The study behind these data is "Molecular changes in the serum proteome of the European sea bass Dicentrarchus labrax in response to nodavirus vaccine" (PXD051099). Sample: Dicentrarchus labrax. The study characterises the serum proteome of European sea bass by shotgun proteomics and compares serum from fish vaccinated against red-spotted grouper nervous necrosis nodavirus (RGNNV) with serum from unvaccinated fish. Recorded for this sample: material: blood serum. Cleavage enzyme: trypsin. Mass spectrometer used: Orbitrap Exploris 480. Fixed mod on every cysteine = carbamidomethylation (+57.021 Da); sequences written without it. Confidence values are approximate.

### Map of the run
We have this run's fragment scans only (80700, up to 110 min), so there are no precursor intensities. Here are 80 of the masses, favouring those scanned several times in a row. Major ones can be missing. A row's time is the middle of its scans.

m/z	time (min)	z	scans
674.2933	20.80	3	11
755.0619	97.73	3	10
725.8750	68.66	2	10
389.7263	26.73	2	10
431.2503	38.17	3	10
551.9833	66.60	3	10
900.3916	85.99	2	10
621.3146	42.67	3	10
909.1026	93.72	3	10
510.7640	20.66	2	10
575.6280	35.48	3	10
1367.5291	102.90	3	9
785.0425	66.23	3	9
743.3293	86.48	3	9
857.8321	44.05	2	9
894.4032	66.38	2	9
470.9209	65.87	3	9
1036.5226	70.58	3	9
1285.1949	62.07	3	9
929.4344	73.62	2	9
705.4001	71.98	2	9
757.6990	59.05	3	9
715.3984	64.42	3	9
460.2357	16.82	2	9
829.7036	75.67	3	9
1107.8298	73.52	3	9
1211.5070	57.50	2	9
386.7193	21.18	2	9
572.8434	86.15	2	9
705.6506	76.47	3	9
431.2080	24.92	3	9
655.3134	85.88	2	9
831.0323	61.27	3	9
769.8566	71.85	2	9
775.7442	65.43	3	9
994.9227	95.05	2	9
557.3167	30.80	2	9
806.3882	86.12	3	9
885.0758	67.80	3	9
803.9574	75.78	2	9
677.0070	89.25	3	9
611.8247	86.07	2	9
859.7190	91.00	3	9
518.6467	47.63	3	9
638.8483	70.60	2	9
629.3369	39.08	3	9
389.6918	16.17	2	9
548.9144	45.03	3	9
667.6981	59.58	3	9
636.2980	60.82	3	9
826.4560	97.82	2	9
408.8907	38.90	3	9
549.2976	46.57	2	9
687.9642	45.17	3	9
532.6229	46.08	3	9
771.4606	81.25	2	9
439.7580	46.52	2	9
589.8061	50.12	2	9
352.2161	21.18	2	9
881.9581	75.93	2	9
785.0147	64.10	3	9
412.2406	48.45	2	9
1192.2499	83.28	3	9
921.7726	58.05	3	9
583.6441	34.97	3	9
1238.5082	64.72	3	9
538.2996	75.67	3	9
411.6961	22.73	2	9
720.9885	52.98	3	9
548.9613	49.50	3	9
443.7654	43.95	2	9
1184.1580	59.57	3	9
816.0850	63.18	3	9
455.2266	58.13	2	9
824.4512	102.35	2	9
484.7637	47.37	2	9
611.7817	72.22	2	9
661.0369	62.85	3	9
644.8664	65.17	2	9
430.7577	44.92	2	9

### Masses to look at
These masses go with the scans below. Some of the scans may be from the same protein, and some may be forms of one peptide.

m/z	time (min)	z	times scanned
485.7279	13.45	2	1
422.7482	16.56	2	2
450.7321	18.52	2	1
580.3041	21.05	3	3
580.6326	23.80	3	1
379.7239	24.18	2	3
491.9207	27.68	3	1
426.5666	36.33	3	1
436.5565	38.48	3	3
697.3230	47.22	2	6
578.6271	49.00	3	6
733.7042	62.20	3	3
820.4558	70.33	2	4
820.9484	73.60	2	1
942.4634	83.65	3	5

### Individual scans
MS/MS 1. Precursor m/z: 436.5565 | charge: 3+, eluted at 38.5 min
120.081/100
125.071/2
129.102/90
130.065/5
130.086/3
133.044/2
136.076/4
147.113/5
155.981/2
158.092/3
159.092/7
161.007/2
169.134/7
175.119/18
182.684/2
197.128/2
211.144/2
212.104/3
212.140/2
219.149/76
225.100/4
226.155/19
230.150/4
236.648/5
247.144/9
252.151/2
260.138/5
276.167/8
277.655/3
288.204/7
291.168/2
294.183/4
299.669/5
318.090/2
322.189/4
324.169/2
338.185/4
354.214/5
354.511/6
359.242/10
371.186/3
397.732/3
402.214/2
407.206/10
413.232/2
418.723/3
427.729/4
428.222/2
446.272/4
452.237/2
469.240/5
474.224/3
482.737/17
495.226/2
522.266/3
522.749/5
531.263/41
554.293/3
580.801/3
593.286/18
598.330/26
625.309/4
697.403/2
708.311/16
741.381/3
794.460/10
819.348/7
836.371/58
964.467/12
Matches: {"FVPKQDWMTR": "almost certain, 99%"}
Explained peaks:
mz,ion
175.12,y1
276.17,y2
407.21,y3
593.29,y4
708.31,y5
836.37,y6
964.47,y7
482.74,y7^2
531.26,y8^2
354.51,y8^3
580.80,y9^2
247.14,b2
236.65,b4^2
158.09,y1-NH3
819.35,y6-NH3
474.22,y7-NH3^2
522.75,y8-NH3^2
219.15,a2
169.13,int. VP-CO
197.13,int. VP
226.16,int. PK
354.21,int. PKQ
469.24,int. PKQD
120.08,imm F
159.09,imm W

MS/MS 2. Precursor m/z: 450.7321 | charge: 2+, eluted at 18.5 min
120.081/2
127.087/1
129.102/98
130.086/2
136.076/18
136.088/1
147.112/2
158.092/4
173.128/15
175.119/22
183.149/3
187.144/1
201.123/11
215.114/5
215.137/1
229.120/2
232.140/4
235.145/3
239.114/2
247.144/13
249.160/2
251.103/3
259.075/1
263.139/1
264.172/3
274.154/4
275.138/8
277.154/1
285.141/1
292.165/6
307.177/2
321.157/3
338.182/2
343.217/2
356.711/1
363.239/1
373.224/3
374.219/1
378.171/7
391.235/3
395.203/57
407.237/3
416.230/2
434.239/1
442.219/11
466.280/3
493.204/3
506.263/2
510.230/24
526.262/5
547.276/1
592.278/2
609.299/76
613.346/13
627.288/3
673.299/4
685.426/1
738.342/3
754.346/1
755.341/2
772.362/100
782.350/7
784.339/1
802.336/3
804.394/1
Matches: {"KYVDYGR": "almost certain, 99%"}
Explained peaks:
mz,ion
175.12,y1
232.14,y2
395.20,y3
510.23,y4
609.30,y5
772.36,y6
292.17,b2
391.24,b3
506.26,b4
158.09,y1-NH3
215.11,y2-NH3
493.20,y4-NH3
592.28,y5-NH3
754.35,y6-H2O
755.34,y6-NH3
274.15,b2-H2O
275.14,b2-NH3
373.22,b3-H2O
264.17,a2
363.24,a3
442.22,parent-NH3^2
235.15,int. YV-CO
263.14,int. YV
136.08,imm Y

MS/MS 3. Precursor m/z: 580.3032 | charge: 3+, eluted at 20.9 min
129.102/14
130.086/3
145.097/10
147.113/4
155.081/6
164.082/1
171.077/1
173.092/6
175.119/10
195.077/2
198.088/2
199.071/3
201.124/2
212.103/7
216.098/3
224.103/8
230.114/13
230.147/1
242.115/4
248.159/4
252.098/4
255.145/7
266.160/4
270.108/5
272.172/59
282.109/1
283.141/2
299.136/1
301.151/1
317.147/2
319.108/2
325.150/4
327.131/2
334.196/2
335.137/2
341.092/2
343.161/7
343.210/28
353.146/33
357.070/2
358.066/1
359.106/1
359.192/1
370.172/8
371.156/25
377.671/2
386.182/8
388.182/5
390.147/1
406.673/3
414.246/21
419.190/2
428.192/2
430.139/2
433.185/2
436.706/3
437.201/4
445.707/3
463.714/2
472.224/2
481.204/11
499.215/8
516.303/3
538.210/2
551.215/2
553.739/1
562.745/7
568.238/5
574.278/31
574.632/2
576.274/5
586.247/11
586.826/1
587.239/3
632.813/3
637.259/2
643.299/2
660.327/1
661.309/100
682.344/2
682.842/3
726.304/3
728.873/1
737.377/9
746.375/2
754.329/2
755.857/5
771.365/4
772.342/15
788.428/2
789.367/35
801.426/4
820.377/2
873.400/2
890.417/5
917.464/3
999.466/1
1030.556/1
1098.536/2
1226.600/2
Matches: {"HKWDNDRAQIVQTK": "highly likely, 90%"}
Explained peaks:
mz,ion
147.11,y1
248.16,y2
586.83,y10^2
737.38,y12^2
801.43,y13^2
266.16,b2
576.27,b9^2
632.81,b10^2
682.34,b11^2
746.38,b12^2
129.10,y1-H2O
130.09,y1-NH3
230.15,y2-H2O
359.19,y3-NH3
728.87,y12-NH3^2
574.63,parent-NH3^3
682.84,b11^2+i

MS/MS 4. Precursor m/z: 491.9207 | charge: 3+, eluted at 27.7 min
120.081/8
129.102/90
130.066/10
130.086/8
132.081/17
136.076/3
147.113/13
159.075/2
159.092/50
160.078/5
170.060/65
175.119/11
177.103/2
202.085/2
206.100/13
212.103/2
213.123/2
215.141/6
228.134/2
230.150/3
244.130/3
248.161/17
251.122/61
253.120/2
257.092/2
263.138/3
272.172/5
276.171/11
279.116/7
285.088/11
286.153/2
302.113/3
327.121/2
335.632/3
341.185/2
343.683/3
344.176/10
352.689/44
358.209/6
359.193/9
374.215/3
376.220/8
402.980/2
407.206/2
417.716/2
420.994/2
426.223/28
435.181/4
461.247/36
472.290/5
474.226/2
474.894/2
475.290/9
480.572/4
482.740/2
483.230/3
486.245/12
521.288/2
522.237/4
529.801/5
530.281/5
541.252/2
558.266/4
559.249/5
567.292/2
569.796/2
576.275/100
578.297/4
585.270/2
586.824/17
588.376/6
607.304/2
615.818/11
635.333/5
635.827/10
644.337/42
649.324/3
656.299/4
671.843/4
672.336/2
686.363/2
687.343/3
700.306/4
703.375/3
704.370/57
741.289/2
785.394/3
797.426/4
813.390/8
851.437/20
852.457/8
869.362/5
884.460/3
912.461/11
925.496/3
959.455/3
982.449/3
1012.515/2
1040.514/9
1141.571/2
Against scan 3, this peptide measures about 265.15 Da lighter. Shared peaks include scan 3's y1, y2 and y10^2.
Matches: {"WDNDRAQIVQTK": "almost certain, 99%"}
Explained peaks:
mz,ion
147.11,y1
248.16,y2
376.22,y3
475.29,y4
588.38,y5
472.29,y8^2
529.80,y9^2
586.82,y10^2
644.34,y11^2
302.11,b2
129.10,y1-H2O
130.09,y1-NH3
230.15,y2-H2O
358.21,y3-H2O
359.19,y3-NH3
521.29,y9-NH3^2
635.33,y11-H2O^2
635.83,y11-NH3^2
335.63,b5-NH3^2
741.29,b6-NH3
869.36,b7-NH3
435.18,b7-NH3^2
982.45,b8-NH3
541.25,b9-NH3^2
486.25,parent-NH3^3
159.09,imm W

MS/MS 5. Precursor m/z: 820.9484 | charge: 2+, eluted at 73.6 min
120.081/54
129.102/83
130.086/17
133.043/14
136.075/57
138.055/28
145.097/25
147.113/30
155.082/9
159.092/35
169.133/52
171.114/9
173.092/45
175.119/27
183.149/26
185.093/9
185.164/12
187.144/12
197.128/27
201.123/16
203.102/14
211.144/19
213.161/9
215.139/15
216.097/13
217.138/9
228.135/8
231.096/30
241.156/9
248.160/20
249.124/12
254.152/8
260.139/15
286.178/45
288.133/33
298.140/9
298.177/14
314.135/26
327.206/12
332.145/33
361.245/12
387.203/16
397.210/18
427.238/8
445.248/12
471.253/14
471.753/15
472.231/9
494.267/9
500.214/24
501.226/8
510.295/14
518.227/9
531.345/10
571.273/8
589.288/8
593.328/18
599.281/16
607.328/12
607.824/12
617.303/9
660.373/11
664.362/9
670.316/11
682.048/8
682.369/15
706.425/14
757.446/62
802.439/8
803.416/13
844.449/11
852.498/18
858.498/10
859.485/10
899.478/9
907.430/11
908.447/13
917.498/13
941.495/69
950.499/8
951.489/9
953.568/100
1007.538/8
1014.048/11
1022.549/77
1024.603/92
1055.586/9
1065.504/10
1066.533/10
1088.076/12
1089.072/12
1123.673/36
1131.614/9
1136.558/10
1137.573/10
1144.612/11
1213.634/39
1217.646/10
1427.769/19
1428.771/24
Matches: {"TETWVAPVPQ[+0.9840]AVITK": "almost certain, 98%"}
Explained peaks:
mz,ion
147.11,y1
248.16,y2
361.25,y3
531.35,y5
757.45,y7
953.57,y9
1024.60,y10
1123.67,y11
231.10,b2
332.15,b3
518.23,b4
129.10,y1-H2O
130.09,y1-NH3
314.14,b3-H2O
500.21,b4-H2O
599.28,b5-H2O
670.32,b6-H2O
203.10,a2
298.14,int. PQ[+0.9840]A
387.20,int. TWV
397.21,int. VPQ[+0.9840]A
510.30,int. PQ[+0.9840]AVI
593.33,int. PVPQ[+0.9840]AV
159.09,imm W

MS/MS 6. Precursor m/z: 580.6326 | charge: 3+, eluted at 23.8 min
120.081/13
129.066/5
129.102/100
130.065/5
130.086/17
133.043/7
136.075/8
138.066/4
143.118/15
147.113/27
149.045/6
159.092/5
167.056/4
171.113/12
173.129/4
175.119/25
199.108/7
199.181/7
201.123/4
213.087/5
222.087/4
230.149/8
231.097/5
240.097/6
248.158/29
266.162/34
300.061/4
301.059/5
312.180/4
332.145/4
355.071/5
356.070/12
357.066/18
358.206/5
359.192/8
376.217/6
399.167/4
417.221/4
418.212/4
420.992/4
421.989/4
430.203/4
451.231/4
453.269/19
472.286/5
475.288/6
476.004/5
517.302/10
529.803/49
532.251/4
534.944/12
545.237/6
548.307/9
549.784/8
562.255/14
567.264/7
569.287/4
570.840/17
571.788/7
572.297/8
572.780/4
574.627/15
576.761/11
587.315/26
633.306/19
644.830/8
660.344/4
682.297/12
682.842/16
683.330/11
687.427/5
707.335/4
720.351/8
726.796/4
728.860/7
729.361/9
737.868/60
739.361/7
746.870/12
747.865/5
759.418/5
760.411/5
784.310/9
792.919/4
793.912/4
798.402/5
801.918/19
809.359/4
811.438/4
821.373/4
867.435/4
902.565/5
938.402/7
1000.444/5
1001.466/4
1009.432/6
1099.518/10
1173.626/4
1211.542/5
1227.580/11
Against scan 3, this peptide measures about 0.99 Da heavier. Recurring here: scan 3's b2, y1 and y2. Moved by the same mass, divided by the ion's charge: that scan's b9^2 to 576.76, b10^2 to 633.31, b11^2 to 682.84, b12^2 to 746.87, y10^2 to 587.32.
Matches: {"HKWDN[+0.9840]DRAQIVQTK": "almost certain, 99%"}
Explained peaks:
mz,ion
147.11,y1
248.16,y2
376.22,y3
475.29,y4
472.29,y8^2
529.80,y9^2
1173.63,y10
587.32,y10^2
644.83,y11^2
737.87,y12^2
801.92,y13^2
534.94,y13^3
266.16,b2
567.26,b4
682.30,b5
399.17,b6^2
576.76,b9^2
633.31,b10^2
682.84,b11^2
746.87,b12^2
129.10,y1-H2O
130.09,y1-NH3
230.15,y2-H2O
358.21,y3-H2O
359.19,y3-NH3
728.86,y12-H2O^2
729.36,y12-NH3^2
792.92,y13-H2O^2
574.63,parent-H2O^3
545.24,int. KWDN[+0.9840]
159.09,imm W

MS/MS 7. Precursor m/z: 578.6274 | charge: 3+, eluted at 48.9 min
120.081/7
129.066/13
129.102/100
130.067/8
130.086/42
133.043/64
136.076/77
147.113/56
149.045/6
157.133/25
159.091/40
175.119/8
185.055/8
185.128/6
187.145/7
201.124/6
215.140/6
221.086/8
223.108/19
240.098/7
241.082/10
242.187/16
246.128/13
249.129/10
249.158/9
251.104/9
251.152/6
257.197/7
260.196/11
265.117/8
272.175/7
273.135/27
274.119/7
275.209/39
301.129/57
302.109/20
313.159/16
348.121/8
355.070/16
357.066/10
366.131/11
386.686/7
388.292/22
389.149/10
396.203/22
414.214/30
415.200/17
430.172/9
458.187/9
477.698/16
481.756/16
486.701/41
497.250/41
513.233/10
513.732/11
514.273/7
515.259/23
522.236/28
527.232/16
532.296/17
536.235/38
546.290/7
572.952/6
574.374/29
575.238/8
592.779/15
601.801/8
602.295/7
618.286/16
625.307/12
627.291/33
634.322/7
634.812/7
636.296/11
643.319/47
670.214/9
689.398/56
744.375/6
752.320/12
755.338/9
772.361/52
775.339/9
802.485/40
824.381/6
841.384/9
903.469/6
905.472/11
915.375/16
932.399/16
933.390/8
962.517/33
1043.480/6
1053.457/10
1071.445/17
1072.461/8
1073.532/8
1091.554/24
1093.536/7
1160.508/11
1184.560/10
Matches: {"HYLTQECIDWLKK": "almost certain, 99%"}
Explained peaks:
mz,ion
147.11,y1
275.21,y2
388.29,y3
574.37,y4
689.40,y5
802.49,y6
962.52,y7
481.76,y7^2
1091.55,y8
546.29,y8^2
301.13,b2
414.21,b3
515.26,b4
643.32,b5
772.36,b6
386.69,b6^2
932.40,b7
1160.51,b9
129.10,y1-H2O
130.09,y1-NH3
257.20,y2-H2O
1073.53,y8-H2O
601.80,y9-NH3^2
396.20,b3-H2O
497.25,b4-H2O
249.13,b4-H2O^2
625.31,b5-H2O
313.16,b5-H2O^2
755.34,b6-NH3
915.38,b7-NH3
458.19,b7-NH3^2
273.14,a2
572.95,parent-NH3^3
187.15,int. LT-CO
215.14,int. LT
242.19,int. LK
389.15,int. CID
415.20,int. IDW
133.04,imm C(cam)
136.08,imm Y
159.09,imm W

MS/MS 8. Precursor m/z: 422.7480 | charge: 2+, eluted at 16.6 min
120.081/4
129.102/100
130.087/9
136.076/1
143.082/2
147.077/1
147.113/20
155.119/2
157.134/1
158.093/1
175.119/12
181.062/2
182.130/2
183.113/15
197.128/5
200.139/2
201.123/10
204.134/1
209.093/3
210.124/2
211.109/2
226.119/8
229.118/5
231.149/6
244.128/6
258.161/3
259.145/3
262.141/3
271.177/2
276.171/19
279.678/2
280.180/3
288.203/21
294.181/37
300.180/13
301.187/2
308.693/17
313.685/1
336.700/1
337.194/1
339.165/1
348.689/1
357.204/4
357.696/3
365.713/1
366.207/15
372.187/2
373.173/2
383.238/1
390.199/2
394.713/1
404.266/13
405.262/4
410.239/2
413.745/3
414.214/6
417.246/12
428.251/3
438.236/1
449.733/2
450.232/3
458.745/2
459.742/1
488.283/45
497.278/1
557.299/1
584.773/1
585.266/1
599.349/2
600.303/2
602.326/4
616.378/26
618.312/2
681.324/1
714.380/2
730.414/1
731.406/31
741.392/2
Matches: {"LDKAEIR": "almost certain, 99%"}
Explained peaks:
mz,ion
175.12,y1
288.20,y2
417.25,y3
488.28,y4
616.38,y5
308.69,y5^2
731.41,y6
366.21,y6^2
229.12,b2
428.25,b4
557.30,b5
158.09,y1-NH3
271.18,y2-NH3
599.35,y5-NH3
300.18,y5-NH3^2
714.38,y6-NH3
357.20,y6-H2O^2
357.70,y6-NH3^2
211.11,b2-H2O
410.24,b4-H2O
201.12,a2
413.75,parent-H2O^2
200.14,int. KA
244.13,int. DK

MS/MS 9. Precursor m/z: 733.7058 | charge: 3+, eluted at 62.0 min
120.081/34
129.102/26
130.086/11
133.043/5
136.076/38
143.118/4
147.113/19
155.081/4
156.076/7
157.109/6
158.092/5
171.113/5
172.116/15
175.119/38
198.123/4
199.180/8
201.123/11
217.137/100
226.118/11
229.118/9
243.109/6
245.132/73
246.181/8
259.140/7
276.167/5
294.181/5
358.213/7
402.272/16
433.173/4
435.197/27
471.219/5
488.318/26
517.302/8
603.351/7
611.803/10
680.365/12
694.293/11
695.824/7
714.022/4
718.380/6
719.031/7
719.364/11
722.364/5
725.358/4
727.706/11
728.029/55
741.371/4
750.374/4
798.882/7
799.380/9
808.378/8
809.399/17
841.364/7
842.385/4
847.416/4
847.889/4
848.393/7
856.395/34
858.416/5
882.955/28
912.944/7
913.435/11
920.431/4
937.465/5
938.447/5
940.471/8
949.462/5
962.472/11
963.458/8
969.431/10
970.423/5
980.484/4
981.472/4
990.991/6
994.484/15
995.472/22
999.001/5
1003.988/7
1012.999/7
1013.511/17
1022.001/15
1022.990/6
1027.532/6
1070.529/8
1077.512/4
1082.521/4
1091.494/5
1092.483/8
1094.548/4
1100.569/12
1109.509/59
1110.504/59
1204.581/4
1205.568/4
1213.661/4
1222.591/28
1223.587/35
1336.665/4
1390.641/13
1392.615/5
Matches: {"RYDCVFQLSGVRDDIVTR": "almost certain, 99%"}
Explained peaks:
mz,ion
175.12,y1
276.17,y2
488.32,y4
603.35,y5
718.38,y6
882.96,y15^2
940.47,y16^2
1022.00,y17^2
435.20,b3
694.29,b5
841.36,b6
969.43,b7
1082.52,b8
741.37,b12^2
798.88,b13^2
856.40,b14^2
912.94,b15^2
962.47,b16^2
1013.00,b17^2
157.11,y1-H2O
158.09,y1-NH3
259.14,y2-NH3
358.21,y3-NH3
1100.57,y10-NH3
1213.66,y11-NH3
847.89,b14-NH3^2
1003.99,b17-H2O^2
727.71,parent-H2O^3
728.03,parent-NH3^3
120.08,imm F
133.04,imm C(cam)
136.08,imm Y
799.38,b13^2+i
848.39,b14-NH3^2+i
Further peaks fit a co-eluting peptide: MLIDGQEYDGVVK/2 at m/z 733.86, with y1 147.11, b2 245.13, y2 246.18, y4 402.27, y6 680.37, y7 809.40, y8 937.47, y9 994.48, y10 1109.51, y11 1222.59

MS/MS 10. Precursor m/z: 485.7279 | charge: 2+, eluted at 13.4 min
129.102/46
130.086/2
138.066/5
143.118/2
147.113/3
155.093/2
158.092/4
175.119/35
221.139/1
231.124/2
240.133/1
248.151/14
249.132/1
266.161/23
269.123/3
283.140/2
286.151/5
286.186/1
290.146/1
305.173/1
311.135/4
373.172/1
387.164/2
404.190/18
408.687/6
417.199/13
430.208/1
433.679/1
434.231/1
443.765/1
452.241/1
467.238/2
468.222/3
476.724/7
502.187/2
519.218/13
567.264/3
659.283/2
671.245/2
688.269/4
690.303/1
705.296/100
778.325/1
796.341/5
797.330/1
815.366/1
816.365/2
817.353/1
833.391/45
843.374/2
Compared with scan 6, this peptide measures about 769.43 Da lighter. Recurring here: scan 6's b2 and b4. Shifted by that mass, divided by the ion's charge: that scan's y10 to 404.19 (y3 here), y13^2 to 417.20 (y6^2 here).
Matches: {"HKWDNDR": "almost certain, 99%"}
Explained peaks:
mz,ion
175.12,y1
290.15,y2
404.19,y3
519.22,y4
705.30,y5
833.39,y6
417.20,y6^2
266.16,b2
452.24,b3
567.26,b4
796.34,b6
158.09,y1-NH3
387.16,y3-NH3
502.19,y4-NH3
688.27,y5-NH3
816.37,y6-NH3
408.69,y6-NH3^2
248.15,b2-H2O
249.13,b2-NH3
434.23,b3-H2O
778.33,b6-H2O
476.72,parent-H2O^2
430.21,int. KWD

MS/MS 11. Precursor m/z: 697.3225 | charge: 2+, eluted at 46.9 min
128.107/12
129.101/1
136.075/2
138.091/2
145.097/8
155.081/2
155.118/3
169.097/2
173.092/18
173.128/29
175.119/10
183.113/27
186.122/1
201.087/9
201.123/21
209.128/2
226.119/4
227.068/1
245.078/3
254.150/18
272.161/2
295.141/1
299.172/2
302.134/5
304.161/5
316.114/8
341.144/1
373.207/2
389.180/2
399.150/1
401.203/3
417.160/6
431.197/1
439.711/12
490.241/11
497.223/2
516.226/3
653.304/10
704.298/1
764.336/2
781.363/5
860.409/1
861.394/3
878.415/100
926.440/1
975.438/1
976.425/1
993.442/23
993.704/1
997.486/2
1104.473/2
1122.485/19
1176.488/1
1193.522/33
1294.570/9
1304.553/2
Matches: {"VTAEDPQYWER": "almost certain, 99%"}
Explained peaks:
mz,ion
175.12,y1
304.16,y2
490.24,y3
653.30,y4
781.36,y5
878.42,y6
439.71,y6^2
993.44,y7
497.22,y7^2
1122.49,y8
1193.52,y9
1294.57,y10
201.12,b2
272.16,b3
401.20,b4
516.23,b5
764.34,y5-NH3
860.41,y6-H2O
861.39,y6-NH3
431.20,y6-NH3^2
975.44,y7-H2O
1104.47,y8-H2O
1176.49,y9-NH3
183.11,b2-H2O
254.15,b3-H2O
173.13,a2
373.21,a4
145.10,int. TA-CO
155.08,int. TA-H2O
173.09,int. TA
201.09,int. AE
226.12,int. PQ
227.07,int. ED-H2O
245.08,int. ED
302.13,int. TAE
316.11,int. AED
341.14,int. DPQ
389.18,int. PQY
417.16,int. TAED
136.08,imm Y

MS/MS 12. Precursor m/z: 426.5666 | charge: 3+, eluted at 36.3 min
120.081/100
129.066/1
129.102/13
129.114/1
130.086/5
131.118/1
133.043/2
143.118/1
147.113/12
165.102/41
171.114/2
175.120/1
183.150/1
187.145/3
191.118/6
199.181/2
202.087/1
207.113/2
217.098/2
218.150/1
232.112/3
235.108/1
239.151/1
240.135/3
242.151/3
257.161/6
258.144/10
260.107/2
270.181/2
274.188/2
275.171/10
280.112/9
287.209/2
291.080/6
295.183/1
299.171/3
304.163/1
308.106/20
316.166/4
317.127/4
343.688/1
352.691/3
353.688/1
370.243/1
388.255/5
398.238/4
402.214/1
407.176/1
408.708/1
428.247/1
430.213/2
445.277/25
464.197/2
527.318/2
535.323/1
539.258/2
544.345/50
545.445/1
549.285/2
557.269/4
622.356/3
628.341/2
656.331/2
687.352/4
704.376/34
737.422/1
Matches: {"TDRPSVSFLQK": "almost certain, 99%"}
Explained peaks:
mz,ion
147.11,y1
275.17,y2
388.26,y3
535.32,y4
622.36,y5
557.27,b5
656.33,b6
129.10,y1-H2O
130.09,y1-NH3
257.16,y2-H2O
258.14,y2-NH3
370.24,y3-H2O
539.26,b5-H2O
628.34,a6
120.08,imm F
129.11,imm R
Further peaks fit a co-eluting peptide: FCVGLQK/2 at m/z 426.23, with b2 308.11, b3 407.18, y4 445.28, b4 464.20, y5 544.35, y6 704.38

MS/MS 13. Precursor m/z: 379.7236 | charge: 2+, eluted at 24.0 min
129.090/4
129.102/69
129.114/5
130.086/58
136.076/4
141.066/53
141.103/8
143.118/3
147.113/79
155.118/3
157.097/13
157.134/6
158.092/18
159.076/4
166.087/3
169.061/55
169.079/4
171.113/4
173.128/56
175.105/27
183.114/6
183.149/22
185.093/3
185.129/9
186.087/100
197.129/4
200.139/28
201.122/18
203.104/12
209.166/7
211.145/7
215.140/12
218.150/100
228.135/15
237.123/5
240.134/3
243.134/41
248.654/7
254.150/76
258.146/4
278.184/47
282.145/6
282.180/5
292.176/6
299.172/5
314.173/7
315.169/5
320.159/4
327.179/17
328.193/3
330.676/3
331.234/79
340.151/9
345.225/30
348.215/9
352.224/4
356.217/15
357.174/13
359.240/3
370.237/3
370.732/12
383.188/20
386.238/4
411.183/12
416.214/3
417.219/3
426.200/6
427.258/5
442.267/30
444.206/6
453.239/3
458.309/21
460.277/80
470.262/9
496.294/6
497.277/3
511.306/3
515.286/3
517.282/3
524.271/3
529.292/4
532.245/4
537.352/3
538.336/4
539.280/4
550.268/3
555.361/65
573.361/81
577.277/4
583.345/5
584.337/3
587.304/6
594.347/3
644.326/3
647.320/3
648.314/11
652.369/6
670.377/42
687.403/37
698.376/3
Matches: {"ANIEIAK": "almost certain, 99%"}
Explained peaks:
mz,ion
147.11,y1
218.15,y2
331.23,y3
460.28,y4
573.36,y5
687.40,y6
186.09,b2
299.17,b3
129.10,y1-H2O
130.09,y1-NH3
200.14,y2-H2O
201.12,y2-NH3
442.27,y4-H2O
670.38,y6-NH3
169.06,b2-NH3
282.15,b3-NH3
411.18,b4-NH3
524.27,b5-NH3
158.09,a2
157.13,int. IA-CO
185.13,int. IA
215.14,int. IE-CO
228.14,int. NI
243.13,int. IE
314.17,int. EIA
356.22,int. IEI
357.17,int. NIE
427.26,int. IEIA
470.26,int. NIEI

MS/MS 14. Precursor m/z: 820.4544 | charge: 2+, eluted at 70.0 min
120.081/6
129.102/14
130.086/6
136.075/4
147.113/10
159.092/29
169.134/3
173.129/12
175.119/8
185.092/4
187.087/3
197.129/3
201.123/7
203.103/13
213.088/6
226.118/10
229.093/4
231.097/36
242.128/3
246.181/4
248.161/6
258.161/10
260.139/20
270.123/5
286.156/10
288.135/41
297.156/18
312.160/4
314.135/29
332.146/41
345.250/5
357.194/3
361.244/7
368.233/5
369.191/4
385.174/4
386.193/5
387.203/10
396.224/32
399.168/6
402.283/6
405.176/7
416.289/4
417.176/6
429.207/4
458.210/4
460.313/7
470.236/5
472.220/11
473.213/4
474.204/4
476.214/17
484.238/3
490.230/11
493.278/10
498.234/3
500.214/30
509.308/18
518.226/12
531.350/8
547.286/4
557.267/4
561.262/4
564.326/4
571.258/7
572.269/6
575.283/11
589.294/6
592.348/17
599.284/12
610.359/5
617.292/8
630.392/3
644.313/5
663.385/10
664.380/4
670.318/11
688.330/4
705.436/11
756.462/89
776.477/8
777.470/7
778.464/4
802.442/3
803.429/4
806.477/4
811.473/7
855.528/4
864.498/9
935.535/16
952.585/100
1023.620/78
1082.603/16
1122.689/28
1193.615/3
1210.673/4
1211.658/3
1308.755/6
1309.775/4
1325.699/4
Compared with scan 5, the neutral mass is about 0.99 Da lighter. Shared peaks include that scan's b2, b3, b4, y1, y2, y3 and y5. Shifted by that mass: that scan's y7 to 756.46, y9 to 952.59, y10 to 1023.62, y11 to 1122.69.
Matches: {"TETWVAPVPQAVITK": "almost certain, 99%"}
Explained peaks:
mz,ion
147.11,y1
248.16,y2
361.24,y3
460.31,y4
531.35,y5
756.46,y7
855.53,y8
952.59,y9
1023.62,y10
1122.69,y11
231.10,b2
332.15,b3
518.23,b4
617.29,b5
688.33,b6
129.10,y1-H2O
130.09,y1-NH3
213.09,b2-H2O
314.14,b3-H2O
500.21,b4-H2O
599.28,b5-H2O
670.32,b6-H2O
203.10,a2
490.23,a4
589.29,a5
169.13,int. PV-CO
197.13,int. PV
226.12,int. PQ
258.16,int. WV-CO
260.14,int. TW-CO
270.12,int. TW-H2O
286.16,int. WV
288.14,int. TW
297.16,int. PQA
357.19,int. WVA
369.19,int. TWV-H2O
387.20,int. TWV
396.22,int. VPQA
399.17,int. ETW-H2O
417.18,int. ETW
493.28,int. PVPQA
509.31,int. PQAVI
592.35,int. PVPQAV
610.36,int. PQAVIT
159.09,imm W

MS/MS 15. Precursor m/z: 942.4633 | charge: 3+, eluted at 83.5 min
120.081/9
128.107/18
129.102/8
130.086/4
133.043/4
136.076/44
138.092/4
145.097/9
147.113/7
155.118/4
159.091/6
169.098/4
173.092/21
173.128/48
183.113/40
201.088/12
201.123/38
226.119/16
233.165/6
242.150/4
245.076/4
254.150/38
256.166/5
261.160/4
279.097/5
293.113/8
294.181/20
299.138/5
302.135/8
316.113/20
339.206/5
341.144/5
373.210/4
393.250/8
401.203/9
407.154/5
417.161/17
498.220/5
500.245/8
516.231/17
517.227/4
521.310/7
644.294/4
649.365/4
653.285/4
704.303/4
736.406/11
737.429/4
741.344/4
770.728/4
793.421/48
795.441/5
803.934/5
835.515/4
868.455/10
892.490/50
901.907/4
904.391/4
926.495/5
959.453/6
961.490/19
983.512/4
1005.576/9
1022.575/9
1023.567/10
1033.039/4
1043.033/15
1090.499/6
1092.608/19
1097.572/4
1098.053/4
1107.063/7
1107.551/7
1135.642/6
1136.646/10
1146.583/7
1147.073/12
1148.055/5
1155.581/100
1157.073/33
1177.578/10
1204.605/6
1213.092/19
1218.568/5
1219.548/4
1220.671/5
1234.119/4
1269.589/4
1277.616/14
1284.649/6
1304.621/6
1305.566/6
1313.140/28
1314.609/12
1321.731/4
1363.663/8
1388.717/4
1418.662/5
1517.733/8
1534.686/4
Compared with scan 11, this peptide measures about 1431.74 Da heavier. The peaks in common include scan 11's b2, b4 and b5. Shifted by that mass, divided by the ion's charge: scan 11's y6^2 to 1155.58 (y19^2 here), y7^2 to 1213.09 (y20^2 here).
Matches: {"VTAEDPQYWERETQSIVGSQQVFK": "almost certain, 99%"}
Explained peaks:
mz,ion
147.11,y1
294.18,y2
393.25,y3
521.31,y4
261.16,y4^2
649.37,y5
736.41,y6
793.42,y7
892.49,y8
1005.58,y9
1092.61,y10
1220.67,y11
1321.73,y12
803.93,y14^2
868.46,y15^2
961.49,y16^2
1043.03,y17^2
1107.06,y18^2
1155.58,y19^2
1213.09,y20^2
1277.62,y21^2
1313.14,y22^2
1363.66,y23^2
201.12,b2
401.20,b4
516.23,b5
741.34,b7
904.39,b8
1090.50,b9
1219.55,b10
129.10,y1-H2O
130.09,y1-NH3
1098.05,y18-H2O^2
1146.58,y19-H2O^2
1147.07,y19-NH3^2
1304.62,y22-NH3^2
183.11,b2-H2O
254.15,b3-H2O
498.22,b5-H2O
901.91,b15-H2O^2
173.13,a2
373.21,a4
145.10,int. TA-CO
173.09,int. TA
201.09,int. AE
226.12,int. PQ
245.08,int. ED
302.14,int. TAE
316.11,int. AED
341.14,int. DPQ
417.16,int. TAED
704.30,int. PQYWE
120.08,imm F
136.08,imm Y
159.09,imm W

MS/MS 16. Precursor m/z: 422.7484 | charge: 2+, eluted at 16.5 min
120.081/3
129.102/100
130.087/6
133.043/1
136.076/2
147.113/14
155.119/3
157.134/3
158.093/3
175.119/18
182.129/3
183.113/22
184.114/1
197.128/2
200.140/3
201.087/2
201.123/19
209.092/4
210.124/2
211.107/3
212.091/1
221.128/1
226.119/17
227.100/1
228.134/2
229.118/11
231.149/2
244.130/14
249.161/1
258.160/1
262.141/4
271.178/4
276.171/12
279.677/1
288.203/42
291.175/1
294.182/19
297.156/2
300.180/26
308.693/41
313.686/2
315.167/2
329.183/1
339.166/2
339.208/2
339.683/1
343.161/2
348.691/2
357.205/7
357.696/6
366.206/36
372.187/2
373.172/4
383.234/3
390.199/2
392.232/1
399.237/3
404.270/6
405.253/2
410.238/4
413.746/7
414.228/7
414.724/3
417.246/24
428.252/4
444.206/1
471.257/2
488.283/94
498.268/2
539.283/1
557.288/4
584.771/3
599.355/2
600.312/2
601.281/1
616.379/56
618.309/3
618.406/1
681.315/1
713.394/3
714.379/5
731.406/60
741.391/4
The same precursor as scan 8 and at about the same time. The peaks in common include that scan's y1, y2, y3, y4, y5, y5^2, y6 and y6^2.
Matches: {"LDKAEIR": "almost certain, 99%"}
Explained peaks:
mz,ion
175.12,y1
288.20,y2
417.25,y3
488.28,y4
616.38,y5
308.69,y5^2
731.41,y6
366.21,y6^2
229.12,b2
428.25,b4
557.29,b5
158.09,y1-NH3
271.18,y2-NH3
399.24,y3-H2O
471.26,y4-NH3
599.36,y5-NH3
300.18,y5-NH3^2
713.39,y6-H2O
714.38,y6-NH3
357.21,y6-H2O^2
357.70,y6-NH3^2
211.11,b2-H2O
410.24,b4-H2O
539.28,b5-H2O
201.12,a2
413.75,parent-H2O^2
200.14,int. KA
201.09,int. AE
244.13,int. DK
315.17,int. DKA
329.18,int. KAE

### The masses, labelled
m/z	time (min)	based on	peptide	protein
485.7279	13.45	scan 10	HKWDNDR	MHC class I antigen (K9J904)
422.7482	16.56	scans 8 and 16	LDKAEIR	a variant or close relative of MHC class I antigen (K9J904)
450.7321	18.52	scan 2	KYVDYGR	MHC class I antigen (K9J904)
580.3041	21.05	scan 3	HKWDNDRAQIVQTK	MHC class I antigen (K9J904)
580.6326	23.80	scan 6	HKWDN[+0.9840]DRAQIVQTK	MHC class I antigen (K9J904)
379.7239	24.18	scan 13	ANIEIAK	MHC class I antigen (K9J904)
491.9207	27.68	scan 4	WDNDRAQIVQTK	MHC class I antigen (K9J904)
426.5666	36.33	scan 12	TDRPSVSFLQK	a variant or close relative of MHC class I antigen (K9J904)
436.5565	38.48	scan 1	FVPKQDWMTR	MHC class I antigen (K9J904)
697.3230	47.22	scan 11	VTAEDPQYWER	MHC class I antigen (K9J904)
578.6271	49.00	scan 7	HYLTQECIDWLKK	MHC class I antigen (K9J904)
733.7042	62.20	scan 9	RYDCVFQLSGVRDDIVTR	MHC class I antigen (K9J904)
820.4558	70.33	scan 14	TETWVAPVPQAVITK	a variant or close relative of MHC class I antigen (K9J904)
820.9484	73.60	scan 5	TETWVAPVPQ[+0.9840]AVITK	a variant or close relative of MHC class I antigen (K9J904)
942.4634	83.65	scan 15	VTAEDPQYWERETQSIVGSQQVFK	MHC class I antigen (K9J904)

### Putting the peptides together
- Scans 1, 2, 3, 4, 5, 6, 7, 8, 9, 10, 11, 12, 13, 14, 15 and 16: 13 peptides of MHC class I antigen (K9J904) or of its close relatives.